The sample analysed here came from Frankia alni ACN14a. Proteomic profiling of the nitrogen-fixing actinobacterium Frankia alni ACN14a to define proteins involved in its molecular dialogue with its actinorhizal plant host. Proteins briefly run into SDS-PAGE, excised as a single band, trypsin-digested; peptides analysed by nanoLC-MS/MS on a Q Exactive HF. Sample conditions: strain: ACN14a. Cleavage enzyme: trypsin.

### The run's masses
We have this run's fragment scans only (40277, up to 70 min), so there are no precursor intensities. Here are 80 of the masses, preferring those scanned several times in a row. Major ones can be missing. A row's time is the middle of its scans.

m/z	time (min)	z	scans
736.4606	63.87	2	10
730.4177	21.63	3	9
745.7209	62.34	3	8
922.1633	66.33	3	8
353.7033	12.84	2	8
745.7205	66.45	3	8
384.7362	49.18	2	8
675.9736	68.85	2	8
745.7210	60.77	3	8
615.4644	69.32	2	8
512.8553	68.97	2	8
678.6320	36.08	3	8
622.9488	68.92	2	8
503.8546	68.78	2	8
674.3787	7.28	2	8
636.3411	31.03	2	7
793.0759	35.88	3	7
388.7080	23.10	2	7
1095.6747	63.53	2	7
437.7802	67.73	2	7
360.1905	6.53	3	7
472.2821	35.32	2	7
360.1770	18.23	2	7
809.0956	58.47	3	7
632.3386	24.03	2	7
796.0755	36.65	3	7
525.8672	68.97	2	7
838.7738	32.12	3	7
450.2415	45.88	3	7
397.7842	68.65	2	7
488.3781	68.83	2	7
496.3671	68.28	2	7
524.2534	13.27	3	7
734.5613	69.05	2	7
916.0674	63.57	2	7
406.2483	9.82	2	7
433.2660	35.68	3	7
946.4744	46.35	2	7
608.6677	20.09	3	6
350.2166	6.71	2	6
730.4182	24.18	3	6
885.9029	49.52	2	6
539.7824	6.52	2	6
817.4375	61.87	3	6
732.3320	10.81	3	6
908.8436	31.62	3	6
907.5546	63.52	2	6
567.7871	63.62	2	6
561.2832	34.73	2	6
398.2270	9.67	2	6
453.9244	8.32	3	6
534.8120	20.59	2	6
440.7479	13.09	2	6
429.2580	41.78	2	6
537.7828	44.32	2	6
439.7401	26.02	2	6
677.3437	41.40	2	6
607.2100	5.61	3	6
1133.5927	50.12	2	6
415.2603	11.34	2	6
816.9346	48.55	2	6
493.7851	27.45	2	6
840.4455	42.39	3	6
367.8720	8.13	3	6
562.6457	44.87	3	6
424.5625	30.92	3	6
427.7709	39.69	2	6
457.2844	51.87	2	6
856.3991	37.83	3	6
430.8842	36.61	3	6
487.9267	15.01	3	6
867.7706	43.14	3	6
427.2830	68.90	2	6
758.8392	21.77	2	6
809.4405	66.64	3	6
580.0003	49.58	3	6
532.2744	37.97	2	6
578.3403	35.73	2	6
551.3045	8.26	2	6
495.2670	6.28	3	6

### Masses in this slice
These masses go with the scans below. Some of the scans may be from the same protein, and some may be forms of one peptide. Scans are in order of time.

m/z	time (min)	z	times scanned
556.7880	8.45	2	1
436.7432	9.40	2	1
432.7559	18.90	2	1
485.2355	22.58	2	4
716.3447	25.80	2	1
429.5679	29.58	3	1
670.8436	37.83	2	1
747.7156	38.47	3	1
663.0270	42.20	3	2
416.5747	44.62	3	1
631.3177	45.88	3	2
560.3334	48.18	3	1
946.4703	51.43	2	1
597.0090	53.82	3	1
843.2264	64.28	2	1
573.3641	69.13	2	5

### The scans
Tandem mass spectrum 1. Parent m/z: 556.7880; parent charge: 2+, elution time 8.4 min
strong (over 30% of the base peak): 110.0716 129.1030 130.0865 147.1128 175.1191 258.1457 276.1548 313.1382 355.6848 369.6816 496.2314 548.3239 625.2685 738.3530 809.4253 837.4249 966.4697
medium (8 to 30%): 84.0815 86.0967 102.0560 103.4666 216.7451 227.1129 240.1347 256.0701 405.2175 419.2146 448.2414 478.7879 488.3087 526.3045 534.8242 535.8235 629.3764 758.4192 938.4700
Candidate: SRHDELVEK
Estimated confidence: firm, 99%
Source protein: Aldehyde dehydrogenase (FRAAL4114, Q0RIB4)
Annotation:
- y1, 147.1128
- y2, 276.1548
- y4, 488.3087
- b4, 496.2314
- b5, 625.2685
- b5++, 313.1382
- b6, 738.3530
- b6++, 369.6816
- b7, 837.4249
- b7++, 419.2146
- b8, 966.4697
- y1-H2O, 129.1030
- y1-NH3, 130.0865
- y2-H2O, 258.1457
- b2-NH3, 227.1129
- a7, 809.4253
- a8, 938.4700
- imm K-NH3, 84.0815
- imm L/I, 86.0967
- imm E, 102.0560
- imm H, 110.0716

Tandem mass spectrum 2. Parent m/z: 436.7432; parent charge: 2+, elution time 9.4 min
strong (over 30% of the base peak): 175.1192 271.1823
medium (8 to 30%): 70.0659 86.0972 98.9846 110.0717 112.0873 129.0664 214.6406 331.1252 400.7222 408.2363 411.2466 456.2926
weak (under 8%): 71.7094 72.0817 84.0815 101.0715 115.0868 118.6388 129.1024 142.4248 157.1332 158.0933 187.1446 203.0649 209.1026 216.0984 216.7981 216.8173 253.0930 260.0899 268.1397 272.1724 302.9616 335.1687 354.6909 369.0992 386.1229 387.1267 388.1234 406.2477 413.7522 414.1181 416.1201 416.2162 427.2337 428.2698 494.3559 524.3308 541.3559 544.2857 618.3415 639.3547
Candidate: none found

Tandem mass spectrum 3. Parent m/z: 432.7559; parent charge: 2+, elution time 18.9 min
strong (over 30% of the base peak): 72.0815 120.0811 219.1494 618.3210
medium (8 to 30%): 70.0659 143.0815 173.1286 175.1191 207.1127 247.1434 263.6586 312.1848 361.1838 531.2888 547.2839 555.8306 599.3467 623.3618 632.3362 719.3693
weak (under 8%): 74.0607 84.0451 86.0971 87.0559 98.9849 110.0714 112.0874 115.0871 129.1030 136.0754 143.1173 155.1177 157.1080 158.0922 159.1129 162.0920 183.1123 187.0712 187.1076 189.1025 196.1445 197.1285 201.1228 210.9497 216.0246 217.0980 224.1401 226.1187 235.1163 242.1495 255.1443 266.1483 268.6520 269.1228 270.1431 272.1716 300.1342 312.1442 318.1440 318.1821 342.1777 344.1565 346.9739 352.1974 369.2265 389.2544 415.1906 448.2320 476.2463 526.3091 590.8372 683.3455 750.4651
Candidate: AAVPHLTR
Estimated confidence: firm, 99%
Source protein: Oxidoreductase short-chain dehydrogenase/reductase (FRAAL5293, Q0RF25)
Annotation:
- y1, 175.1191
- y3, 389.2544
- y4, 526.3091
- y4++, 263.6586
- y5, 623.3618
- y5++, 312.1848
- b2, 143.0815
- b3, 242.1495
- y1-H2O, 157.1080
- y1-NH3, 158.0922
- y4-NH3++, 255.1443
- b3-H2O, 224.1401
- a2, 115.0871
- int(HLT), 352.1974
- imm P, 70.0659
- imm V, 72.0815
- imm T, 74.0607
- imm L/I, 86.0971
- imm H, 110.0714
- imm R-NH3, 112.0874
Further peaks fit a co-eluting peptide: FVAAATER, charge 2, m/z 432.73; its peaks: b2 247.1434, b3 318.1821, y4 476.2463, y5 547.2839, y6 618.3210

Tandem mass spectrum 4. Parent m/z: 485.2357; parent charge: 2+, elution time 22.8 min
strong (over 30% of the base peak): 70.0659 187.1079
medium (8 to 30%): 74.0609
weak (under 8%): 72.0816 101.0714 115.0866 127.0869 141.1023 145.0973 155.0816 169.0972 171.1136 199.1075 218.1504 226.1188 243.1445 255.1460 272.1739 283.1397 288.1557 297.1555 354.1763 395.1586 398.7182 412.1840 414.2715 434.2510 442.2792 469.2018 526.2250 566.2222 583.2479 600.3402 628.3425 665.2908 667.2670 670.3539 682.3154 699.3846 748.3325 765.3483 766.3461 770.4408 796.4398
Candidate: GPQADNVTPA
Estimated confidence: firm, 99%
Source protein: Major cold shock protein, ssDNA-binding property (cspA, Q0RAX7)
Annotation:
- y2, 187.1079
- y3, 288.1557
- b2, 155.0816
- b3, 283.1397
- b4, 354.1763
- b5, 469.2018
- b6, 583.2479
- b7, 682.3154
- y2-H2O, 169.0972
- b6-NH3, 566.2222
- b7-NH3, 665.2908
- b8-H2O, 765.3483
- a2, 127.0869
- a3, 255.1460
- int(TP-CO), 171.1136
- int(TP), 199.1075
- int(PQ), 226.1188
- int(PQA), 297.1555
- int(PQAD), 412.1840
- int(PQADN), 526.2250
- imm P, 70.0659
- imm V, 72.0816
- imm T, 74.0609
- imm Q, 101.0714

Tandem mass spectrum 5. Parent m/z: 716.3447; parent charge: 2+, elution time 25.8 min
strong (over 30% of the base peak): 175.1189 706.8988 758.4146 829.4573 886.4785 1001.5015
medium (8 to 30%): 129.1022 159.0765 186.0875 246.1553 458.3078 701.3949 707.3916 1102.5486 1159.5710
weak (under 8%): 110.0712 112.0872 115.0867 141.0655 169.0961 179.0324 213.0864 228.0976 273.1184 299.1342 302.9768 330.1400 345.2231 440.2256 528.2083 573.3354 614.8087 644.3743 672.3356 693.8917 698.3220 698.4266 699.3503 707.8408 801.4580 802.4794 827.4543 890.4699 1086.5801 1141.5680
Candidate: GGASGTDGAGGADLVAR
Estimated confidence: firm, 99%
Source protein: Adenosylmethionine-8-amino-7-oxononanoate aminotransferase (bioA, Q0RNE4)
Annotation:
- y1, 175.1189
- y2, 246.1553
- y3, 345.2231
- y4, 458.3078
- y5, 573.3354
- y6, 644.3743
- y7, 701.3949
- y8, 758.4146
- y9, 829.4573
- y10, 886.4785
- y11, 1001.5015
- y12, 1102.5486
- y13, 1159.5710
- b3, 186.0875
- b4, 273.1184
- b5, 330.1400
- y13-H2O, 1141.5680
- b7-H2O, 528.2083
- int(AS-H2O), 141.0655
- int(AS), 159.0765
- imm R-NH3, 112.0872

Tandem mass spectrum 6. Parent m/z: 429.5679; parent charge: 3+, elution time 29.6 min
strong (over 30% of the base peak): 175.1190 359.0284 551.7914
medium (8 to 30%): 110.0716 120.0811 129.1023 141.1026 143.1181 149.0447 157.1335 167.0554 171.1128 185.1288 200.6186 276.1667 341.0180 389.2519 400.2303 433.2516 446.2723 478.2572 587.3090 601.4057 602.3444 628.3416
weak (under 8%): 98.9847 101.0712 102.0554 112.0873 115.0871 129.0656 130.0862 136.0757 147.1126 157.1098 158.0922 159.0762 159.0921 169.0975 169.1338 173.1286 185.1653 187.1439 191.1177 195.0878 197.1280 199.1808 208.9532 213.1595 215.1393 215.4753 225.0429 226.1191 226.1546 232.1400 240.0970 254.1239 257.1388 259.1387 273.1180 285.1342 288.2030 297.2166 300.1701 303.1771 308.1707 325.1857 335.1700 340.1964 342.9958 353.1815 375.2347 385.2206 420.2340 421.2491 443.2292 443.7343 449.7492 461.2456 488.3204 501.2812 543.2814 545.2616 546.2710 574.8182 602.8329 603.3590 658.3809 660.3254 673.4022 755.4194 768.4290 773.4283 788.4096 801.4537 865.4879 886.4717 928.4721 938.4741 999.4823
Candidate: IAFGGGRPAGLDR
Estimated confidence: good, 85%
Source protein: Aldehyde dehydrogenase (FRAAL4114, Q0RIB4)
Annotation:
- y1, 175.1190
- y6, 628.3416
- y9++, 449.7492
- y10++, 478.2572
- y11++, 551.7914
- y12++, 587.3090
- b2, 185.1288
- y1-H2O, 157.1098
- y1-NH3, 158.0922
- y2-NH3, 273.1180
- y3-H2O, 385.2206
- y4-NH3, 443.2292
- y10-NH3, 938.4741
- y11-NH3++, 543.2814
- a2, 157.1335
- int(PAG), 226.1191
- imm R-NH3, 112.0873
- imm F, 120.0811

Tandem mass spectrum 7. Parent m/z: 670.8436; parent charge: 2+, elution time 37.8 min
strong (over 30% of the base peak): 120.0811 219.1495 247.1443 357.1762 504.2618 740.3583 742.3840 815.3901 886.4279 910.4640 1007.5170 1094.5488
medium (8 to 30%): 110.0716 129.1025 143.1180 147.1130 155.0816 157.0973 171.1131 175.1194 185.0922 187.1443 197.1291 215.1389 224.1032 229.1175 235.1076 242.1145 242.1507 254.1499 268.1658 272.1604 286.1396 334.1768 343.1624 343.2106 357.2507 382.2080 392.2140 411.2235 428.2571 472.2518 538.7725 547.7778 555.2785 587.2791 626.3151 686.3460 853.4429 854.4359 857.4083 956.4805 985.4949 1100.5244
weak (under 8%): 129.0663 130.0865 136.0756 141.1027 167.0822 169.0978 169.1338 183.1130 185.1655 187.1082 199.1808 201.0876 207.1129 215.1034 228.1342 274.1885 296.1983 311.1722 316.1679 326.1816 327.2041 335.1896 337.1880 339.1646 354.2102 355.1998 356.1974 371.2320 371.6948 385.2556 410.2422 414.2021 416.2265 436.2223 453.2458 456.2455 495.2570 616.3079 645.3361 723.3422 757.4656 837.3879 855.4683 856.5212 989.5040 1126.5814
Candidate: VFSPGLNAYGSTK
Estimated confidence: firm, 99%
Source protein: Oxidoreductase short-chain dehydrogenase/reductase (FRAAL5293, Q0RF25)
Annotation:
- y1, 147.1130
- y3, 335.1896
- y4, 392.2140
- y5, 555.2785
- y6, 626.3151
- y7, 740.3583
- y8, 853.4429
- y9, 910.4640
- y10, 1007.5170
- y10++, 504.2618
- y11, 1094.5488
- y11++, 547.7778
- b2, 247.1443
- b3, 334.1768
- y1-H2O, 129.1025
- y1-NH3, 130.0865
- y10-H2O, 989.5040
- y10-H2O++, 495.2570
- y11-H2O++, 538.7725
- b3-H2O, 316.1679
- a2, 219.1495
- int(GL-CO), 143.1180
- int(PG), 155.0816
- int(SP-CO), 157.0973
- int(SP-H2O), 167.0822
- int(GL), 171.1131
- int(SP), 185.0922
- int(FS-CO), 207.1129
- int(SPG-H2O), 224.1032
- int(LN), 228.1342
- int(FS), 235.1076
- int(SPG), 242.1145
- int(PGL), 268.1658
- int(SPGL), 355.1998
- int(PGLN), 382.2080
- int(PGLNA), 453.2458
- int(PGLNAY), 616.3079
- imm F, 120.0811
- imm Y, 136.0756

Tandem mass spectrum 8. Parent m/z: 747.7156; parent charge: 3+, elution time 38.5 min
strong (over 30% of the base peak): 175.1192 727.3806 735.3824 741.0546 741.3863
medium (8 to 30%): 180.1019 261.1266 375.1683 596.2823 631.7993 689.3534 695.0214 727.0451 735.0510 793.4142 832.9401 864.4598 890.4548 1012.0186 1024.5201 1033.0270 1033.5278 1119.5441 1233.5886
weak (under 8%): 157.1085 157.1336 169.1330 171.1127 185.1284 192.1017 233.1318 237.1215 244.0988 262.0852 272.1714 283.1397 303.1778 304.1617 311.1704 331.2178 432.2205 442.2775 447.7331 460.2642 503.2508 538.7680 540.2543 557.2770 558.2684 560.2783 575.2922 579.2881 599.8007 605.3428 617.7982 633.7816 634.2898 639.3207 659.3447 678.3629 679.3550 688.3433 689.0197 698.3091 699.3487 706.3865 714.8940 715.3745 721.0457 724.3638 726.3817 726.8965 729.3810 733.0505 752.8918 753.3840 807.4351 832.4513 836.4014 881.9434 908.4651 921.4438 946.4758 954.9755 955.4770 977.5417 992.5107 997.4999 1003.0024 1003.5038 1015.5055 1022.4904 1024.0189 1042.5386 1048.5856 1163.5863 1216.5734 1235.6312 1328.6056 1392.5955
Candidate: M(+15.99)LGHLTHAQADALASTYPLGR selected as M+2
Estimated confidence: firm, 99%
Source protein: Oxidoreductase short-chain dehydrogenase/reductase (FRAAL5293, Q0RF25)
Annotation:
- y1, 175.1192
- y4, 442.2775
- y5, 605.3428
- y5++, 303.1778
- y6, 706.3865
- y7, 793.4142
- y8, 864.4598
- y9, 977.5417
- y10, 1048.5856
- b2, 261.1266
- b9++, 503.2508
- b10++, 538.7680
- b11++, 596.2823
- b12++, 631.7993
- b13++, 688.3433
- b20++, 1033.0270
- y1-H2O, 157.1085
- y6-NH3, 689.3534
- b20-H2O++, 1024.0189
- a2, 233.1318
- p-H2O+++, 741.0546
- p-H2O+++ iso1, 741.3863
- b20-H2O++ iso1, 1024.5201
- b20++ iso1, 1033.5278

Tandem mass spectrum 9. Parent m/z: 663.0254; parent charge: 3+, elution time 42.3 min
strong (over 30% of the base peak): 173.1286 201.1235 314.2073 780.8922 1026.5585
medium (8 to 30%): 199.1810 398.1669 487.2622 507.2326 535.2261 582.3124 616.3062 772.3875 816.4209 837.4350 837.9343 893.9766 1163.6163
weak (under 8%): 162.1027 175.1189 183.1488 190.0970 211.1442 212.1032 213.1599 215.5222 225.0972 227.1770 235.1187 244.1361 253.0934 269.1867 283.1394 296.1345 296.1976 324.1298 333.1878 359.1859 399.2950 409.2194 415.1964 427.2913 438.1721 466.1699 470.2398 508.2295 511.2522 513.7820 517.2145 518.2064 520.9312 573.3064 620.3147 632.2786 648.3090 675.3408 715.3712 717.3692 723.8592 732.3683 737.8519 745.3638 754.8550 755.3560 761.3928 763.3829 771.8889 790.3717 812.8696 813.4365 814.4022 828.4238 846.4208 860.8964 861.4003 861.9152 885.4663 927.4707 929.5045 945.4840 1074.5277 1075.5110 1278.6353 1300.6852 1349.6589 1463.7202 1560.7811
Candidate: unknown

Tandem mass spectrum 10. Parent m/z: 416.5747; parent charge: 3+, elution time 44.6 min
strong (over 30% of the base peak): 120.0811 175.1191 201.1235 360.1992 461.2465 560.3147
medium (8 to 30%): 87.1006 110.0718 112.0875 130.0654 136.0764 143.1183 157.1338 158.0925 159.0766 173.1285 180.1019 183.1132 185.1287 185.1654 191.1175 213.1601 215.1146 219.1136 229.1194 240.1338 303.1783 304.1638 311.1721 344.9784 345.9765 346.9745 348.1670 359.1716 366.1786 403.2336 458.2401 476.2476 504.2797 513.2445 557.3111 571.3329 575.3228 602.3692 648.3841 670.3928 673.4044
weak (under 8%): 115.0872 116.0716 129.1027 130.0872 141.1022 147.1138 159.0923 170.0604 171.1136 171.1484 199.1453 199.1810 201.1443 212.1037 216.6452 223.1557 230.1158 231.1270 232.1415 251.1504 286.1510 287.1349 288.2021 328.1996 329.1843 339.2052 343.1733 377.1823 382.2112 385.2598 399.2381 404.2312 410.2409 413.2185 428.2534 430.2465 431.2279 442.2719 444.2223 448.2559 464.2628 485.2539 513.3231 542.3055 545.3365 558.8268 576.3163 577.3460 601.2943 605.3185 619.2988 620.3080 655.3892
Candidate: FAGTVVLVTGAGR
Estimated confidence: firm, 99%
Source protein: Oxidoreductase short-chain dehydrogenase/reductase (FRAAL5293, Q0RF25)
Annotation:
- y1, 175.1191
- y2, 232.1415
- y3, 303.1783
- y4, 360.1992
- y5, 461.2465
- y5++, 231.1270
- y6, 560.3147
- y7, 673.4044
- b2, 219.1136
- b4, 377.1823
- b5, 476.2476
- b6, 575.3228
- y1-NH3, 158.0925
- y2-NH3, 215.1146
- y3-NH3, 286.1510
- y4-NH3, 343.1733
- y5-NH3, 444.2223
- y6-H2O, 542.3055
- y7-H2O, 655.3892
- y7-H2O++, 328.1996
- b4-H2O, 359.1716
- b5-H2O, 458.2401
- b6-H2O, 557.3111
- b7-H2O, 670.3928
- a2, 191.1175
- a5, 448.2559
- int(GT), 159.0766
- int(VV-CO), 171.1484
- int(TV-CO), 173.1285
- int(TV-H2O), 183.1132
- int(VL-CO), 185.1654
- int(VV), 199.1453
- int(TV), 201.1235
- int(AGT-H2O), 212.1037
- int(VL), 213.1601
- int(AGT), 230.1158
- int(TGAG), 287.1349
- int(AGTV), 329.1843
- imm R-NH3, 112.0875
- imm F, 120.0811

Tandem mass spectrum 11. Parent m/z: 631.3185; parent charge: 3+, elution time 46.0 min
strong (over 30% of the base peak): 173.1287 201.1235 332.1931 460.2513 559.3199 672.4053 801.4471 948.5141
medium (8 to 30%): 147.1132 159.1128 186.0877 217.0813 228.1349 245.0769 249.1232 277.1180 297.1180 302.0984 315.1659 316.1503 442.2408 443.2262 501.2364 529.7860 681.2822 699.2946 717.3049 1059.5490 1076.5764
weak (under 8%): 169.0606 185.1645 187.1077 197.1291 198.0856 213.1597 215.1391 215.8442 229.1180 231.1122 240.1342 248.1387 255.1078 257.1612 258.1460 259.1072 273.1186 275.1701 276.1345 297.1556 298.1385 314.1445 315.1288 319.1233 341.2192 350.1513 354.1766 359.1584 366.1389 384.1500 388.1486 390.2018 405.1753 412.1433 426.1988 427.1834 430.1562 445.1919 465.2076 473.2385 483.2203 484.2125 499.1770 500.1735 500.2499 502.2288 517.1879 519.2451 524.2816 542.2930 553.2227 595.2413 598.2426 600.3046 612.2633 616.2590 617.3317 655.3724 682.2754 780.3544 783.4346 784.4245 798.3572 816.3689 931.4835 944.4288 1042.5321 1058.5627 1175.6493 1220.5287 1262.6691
Candidate: SLDEGQSVQFEIVQGQK
Estimated confidence: firm, 99%
Source protein: Major cold shock protein, ssDNA-binding property (cspA, Q0RAX7)
Annotation:
- y1, 147.1132
- y2, 275.1701
- y3, 332.1931
- y4, 460.2513
- y5, 559.3199
- y6, 672.4053
- y7, 801.4471
- y8, 948.5141
- y9, 1076.5764
- y10, 1175.6493
- y11, 1262.6691
- b2, 201.1235
- b3, 316.1503
- b4, 445.1919
- b7, 717.3049
- b8, 816.3689
- b9, 944.4288
- b11, 1220.5287
- y2-H2O, 257.1612
- y2-NH3, 258.1460
- y3-NH3, 315.1659
- y4-H2O, 442.2408
- y4-NH3, 443.2262
- y5-NH3, 542.2930
- y6-NH3, 655.3724
- y7-H2O, 783.4346
- y7-NH3, 784.4245
- y8-NH3, 931.4835
- y9-H2O, 1058.5627
- y9-NH3, 1059.5490
- y9-H2O++, 529.7860
- b3-H2O, 298.1385
- b4-H2O, 427.1834
- b6-H2O, 612.2633
- b7-H2O, 699.2946
- b8-H2O, 798.3572
- a2, 173.1287
- int(SV-CO), 159.1128
- int(IV-CO), 185.1645
- int(GQ), 186.0877
- int(SV), 187.1077
- int(IV), 213.1597
- int(DE-CO), 217.0813
- int(VQ), 228.1349
- int(LD), 229.1180
- int(DE), 245.0769
- int(QF-CO), 248.1387
- int(FE-CO), 249.1232
- int(GQS-H2O), 255.1078
- int(FE-H2O), 259.1072
- int(GQS), 273.1186
- int(QF), 276.1345
- int(FE), 277.1180
- int(EGQ-H2O), 297.1180
- int(DEG), 302.0984
- int(QGQ), 314.1445
- int(EGQ), 315.1288
- int(IVQ), 341.2192
- int(FEI), 390.2018
- int(QFE), 405.1753
- int(DEGQ), 430.1562

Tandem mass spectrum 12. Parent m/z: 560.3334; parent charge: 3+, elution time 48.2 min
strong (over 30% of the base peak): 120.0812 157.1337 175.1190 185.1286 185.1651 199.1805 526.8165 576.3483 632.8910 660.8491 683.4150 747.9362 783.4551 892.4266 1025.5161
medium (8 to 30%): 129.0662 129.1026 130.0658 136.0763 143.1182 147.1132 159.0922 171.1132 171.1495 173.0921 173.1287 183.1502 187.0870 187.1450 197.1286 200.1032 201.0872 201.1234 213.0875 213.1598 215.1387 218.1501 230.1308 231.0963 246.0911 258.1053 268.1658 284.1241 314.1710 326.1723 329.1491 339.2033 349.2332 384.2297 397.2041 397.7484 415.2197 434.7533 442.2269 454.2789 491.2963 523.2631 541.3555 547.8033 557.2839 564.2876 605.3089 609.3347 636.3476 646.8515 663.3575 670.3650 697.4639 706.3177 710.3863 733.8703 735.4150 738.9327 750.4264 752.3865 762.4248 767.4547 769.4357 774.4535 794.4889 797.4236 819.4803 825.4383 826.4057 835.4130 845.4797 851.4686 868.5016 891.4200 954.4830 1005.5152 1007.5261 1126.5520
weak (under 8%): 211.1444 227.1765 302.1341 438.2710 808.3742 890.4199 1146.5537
Candidate: LAETLVAITPEPLRR
Estimated confidence: firm, 99%
Source protein: Adenosylmethionine-8-amino-7-oxononanoate aminotransferase (bioA, Q0RNE4)
Annotation:
- y1, 175.1190
- y4, 541.3555
- y6, 767.4547
- y6++, 384.2297
- y7, 868.5016
- y7++, 434.7533
- y8++, 491.2963
- y9++, 526.8165
- y10++, 576.3483
- y11++, 632.8910
- y12++, 683.4150
- y13++, 747.9362
- y14++, 783.4551
- b2, 185.1286
- b3, 314.1710
- b4, 415.2197
- y6-NH3, 750.4264
- y7-NH3, 851.4686
- y13-H2O++, 738.9327
- y14-H2O++, 774.4535
- b4-H2O, 397.2041
- a2, 157.1337
- int(AET-H2O), 284.1241
- int(AET), 302.1341

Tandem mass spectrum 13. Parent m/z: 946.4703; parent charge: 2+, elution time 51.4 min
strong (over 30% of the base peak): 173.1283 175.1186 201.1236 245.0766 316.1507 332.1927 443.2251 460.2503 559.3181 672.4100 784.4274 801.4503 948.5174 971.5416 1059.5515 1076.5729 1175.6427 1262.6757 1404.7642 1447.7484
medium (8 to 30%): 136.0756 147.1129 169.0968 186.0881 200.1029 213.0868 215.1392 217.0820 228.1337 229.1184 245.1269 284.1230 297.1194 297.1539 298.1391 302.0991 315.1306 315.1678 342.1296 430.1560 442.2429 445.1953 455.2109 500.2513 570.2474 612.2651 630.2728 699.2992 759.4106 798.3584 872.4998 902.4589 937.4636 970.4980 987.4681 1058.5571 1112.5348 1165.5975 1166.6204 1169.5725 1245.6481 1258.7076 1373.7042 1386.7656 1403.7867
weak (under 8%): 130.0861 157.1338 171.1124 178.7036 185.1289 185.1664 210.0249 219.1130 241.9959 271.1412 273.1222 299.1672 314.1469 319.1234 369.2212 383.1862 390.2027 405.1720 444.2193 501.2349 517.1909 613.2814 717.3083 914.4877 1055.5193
Same neutral mass as scan 11, at another charge, but 5 min later. Recurring here: that scan's y4, y5, y6, y7, y8, y9, y10 and y11.
Candidate: SLDEGQSVQFEIVQGQK
Estimated confidence: firm, 99%
Source protein: Major cold shock protein, ssDNA-binding property (cspA, Q0RAX7)
Annotation:
- y1, 147.1129
- y3, 332.1927
- y4, 460.2503
- y5, 559.3181
- y6, 672.4100
- y7, 801.4503
- y8, 948.5174
- y9, 1076.5729
- y10, 1175.6427
- y11, 1262.6757
- y13, 1447.7484
- b2, 201.1236
- b3, 316.1507
- b4, 445.1953
- b6, 630.2728
- b7, 717.3083
- y1-NH3, 130.0861
- y3-NH3, 315.1678
- y4-H2O, 442.2429
- y4-NH3, 443.2251
- y7-NH3, 784.4274
- y9-H2O, 1058.5571
- y9-NH3, 1059.5515
- y11-NH3, 1245.6481
- y12-NH3, 1373.7042
- b3-H2O, 298.1391
- b6-H2O, 612.2651
- b7-H2O, 699.2992
- b8-H2O, 798.3584
- a2, 173.1283
- p-H2O++, 937.4636
- int(GQ), 186.0881
- int(DE-CO), 217.0820
- int(VQ), 228.1337
- int(LD), 229.1184
- int(DE), 245.0766
- int(EGQ-H2O), 297.1194
- int(DEG), 302.0991
- int(QGQ), 314.1469
- int(EGQ), 315.1306
- int(FEI), 390.2027
- int(DEGQ), 430.1560

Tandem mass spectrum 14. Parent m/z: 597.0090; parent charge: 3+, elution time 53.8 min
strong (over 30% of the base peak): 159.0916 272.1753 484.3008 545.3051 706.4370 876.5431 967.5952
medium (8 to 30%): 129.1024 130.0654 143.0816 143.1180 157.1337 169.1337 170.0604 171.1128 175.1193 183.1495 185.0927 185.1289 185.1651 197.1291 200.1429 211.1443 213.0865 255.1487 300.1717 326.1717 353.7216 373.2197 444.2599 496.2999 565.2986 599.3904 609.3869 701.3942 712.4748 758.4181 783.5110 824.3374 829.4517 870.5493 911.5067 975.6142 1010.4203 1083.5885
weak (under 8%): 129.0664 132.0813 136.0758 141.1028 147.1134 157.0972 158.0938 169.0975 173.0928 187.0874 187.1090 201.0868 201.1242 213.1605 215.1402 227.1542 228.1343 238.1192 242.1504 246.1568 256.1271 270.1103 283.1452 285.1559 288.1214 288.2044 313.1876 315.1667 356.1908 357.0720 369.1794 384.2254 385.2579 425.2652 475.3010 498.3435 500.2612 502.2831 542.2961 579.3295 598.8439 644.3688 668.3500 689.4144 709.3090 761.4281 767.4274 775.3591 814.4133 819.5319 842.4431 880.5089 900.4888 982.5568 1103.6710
Candidate: WLAESVQVGIPIAHLR
Estimated confidence: firm, 99%
Source protein: Aldehyde dehydrogenase (FRAAL4114, Q0RIB4)
Annotation:
- y1, 175.1193
- y2, 288.2044
- y3, 425.2652
- y4, 496.2999
- y5, 609.3869
- y6, 706.4370
- y6++, 353.7216
- y7, 819.5319
- y8, 876.5431
- y9, 975.6142
- y10, 1103.6710
- b2, 300.1717
- b7, 814.4133
- b10, 1083.5885
- y1-NH3, 158.0938
- y6-NH3, 689.4144
- y13-NH3++, 701.3942
- b6-H2O, 668.3500
- a2, 272.1753
- int(AES-H2O), 270.1103
- int(QVG), 285.1559
- int(AES), 288.1214
- int(SVQ), 315.1667
- int(VQVG), 384.2254
- imm W, 159.0916

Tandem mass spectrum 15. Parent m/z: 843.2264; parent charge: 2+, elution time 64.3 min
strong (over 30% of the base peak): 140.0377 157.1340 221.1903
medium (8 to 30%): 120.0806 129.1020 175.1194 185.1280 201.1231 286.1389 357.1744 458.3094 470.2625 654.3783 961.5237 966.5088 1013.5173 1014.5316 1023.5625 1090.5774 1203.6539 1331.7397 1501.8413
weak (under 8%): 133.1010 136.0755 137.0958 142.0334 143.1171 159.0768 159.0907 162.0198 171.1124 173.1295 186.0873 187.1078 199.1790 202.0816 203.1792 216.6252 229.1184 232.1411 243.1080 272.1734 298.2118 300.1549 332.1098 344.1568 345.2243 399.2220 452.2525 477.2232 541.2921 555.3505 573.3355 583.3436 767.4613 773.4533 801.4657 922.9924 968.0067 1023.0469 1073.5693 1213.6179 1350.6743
Candidate: no peptide assigned

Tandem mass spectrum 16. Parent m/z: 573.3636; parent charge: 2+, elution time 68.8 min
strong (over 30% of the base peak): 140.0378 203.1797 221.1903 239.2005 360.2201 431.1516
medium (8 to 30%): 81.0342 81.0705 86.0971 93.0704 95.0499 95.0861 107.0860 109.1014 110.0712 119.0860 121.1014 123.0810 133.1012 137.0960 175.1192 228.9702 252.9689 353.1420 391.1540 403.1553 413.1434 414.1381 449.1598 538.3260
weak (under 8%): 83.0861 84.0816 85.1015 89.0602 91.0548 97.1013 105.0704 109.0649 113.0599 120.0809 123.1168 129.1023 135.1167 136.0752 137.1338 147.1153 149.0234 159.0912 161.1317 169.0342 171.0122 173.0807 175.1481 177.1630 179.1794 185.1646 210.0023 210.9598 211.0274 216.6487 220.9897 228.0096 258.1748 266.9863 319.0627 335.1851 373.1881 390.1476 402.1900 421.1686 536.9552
Candidate: no peptide assigned

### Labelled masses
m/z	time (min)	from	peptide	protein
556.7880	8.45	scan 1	SRHDELVEK	Aldehyde dehydrogenase (Q0RIB4)
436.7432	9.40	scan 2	no label	-
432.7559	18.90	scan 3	AAVPHLTR	Oxidoreductase short-chain dehydrogenase/reductase (Q0RF25)
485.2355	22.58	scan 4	GPQADNVTPA	cspA
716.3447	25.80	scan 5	GGASGTDGAGGADLVAR	bioA
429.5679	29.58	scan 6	IAFGGGRPAGLDR	Aldehyde dehydrogenase (Q0RIB4)
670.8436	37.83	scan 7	VFSPGLNAYGSTK	Oxidoreductase short-chain dehydrogenase/reductase (Q0RF25)
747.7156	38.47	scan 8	M(+15.99)LGHLTHAQADALASTYPLGR selected as M+2	Oxidoreductase short-chain dehydrogenase/reductase (Q0RF25)
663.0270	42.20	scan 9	no label	-
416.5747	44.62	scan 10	FAGTVVLVTGAGR	Oxidoreductase short-chain dehydrogenase/reductase (Q0RF25)
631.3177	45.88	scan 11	SLDEGQSVQFEIVQGQK	cspA
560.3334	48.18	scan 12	LAETLVAITPEPLRR	bioA
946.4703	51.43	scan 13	SLDEGQSVQFEIVQGQK	cspA
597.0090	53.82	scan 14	WLAESVQVGIPIAHLR	Aldehyde dehydrogenase (Q0RIB4)
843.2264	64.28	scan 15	no label	-
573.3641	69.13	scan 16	no label	-

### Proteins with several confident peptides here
- Scans 1, 6 and 14: 3 peptides of Aldehyde dehydrogenase (FRAAL4114, Q0RIB4). These scans cover residues 119-134, 320-328 and 374-386 of its 507 residues.
- Scans 3, 7, 8 and 10: 4 peptides of Oxidoreductase short-chain dehydrogenase/reductase (FRAAL5293, Q0RF25). These scans cover residues 36-48, 156-163, 181-193 and 227-247 of its 297 residues.
- Scans 4, 11 and 13: 2 peptides of Major cold shock protein, ssDNA-binding property (cspA, Q0RAX7). These scans cover residues 41-67 of its 67 residues.
- Scans 5 and 12: 2 peptides of Adenosylmethionine-8-amino-7-oxononanoate aminotransferase (bioA, Q0RNE4). These scans cover residues 15-31 and 114-128 of its 449 residues.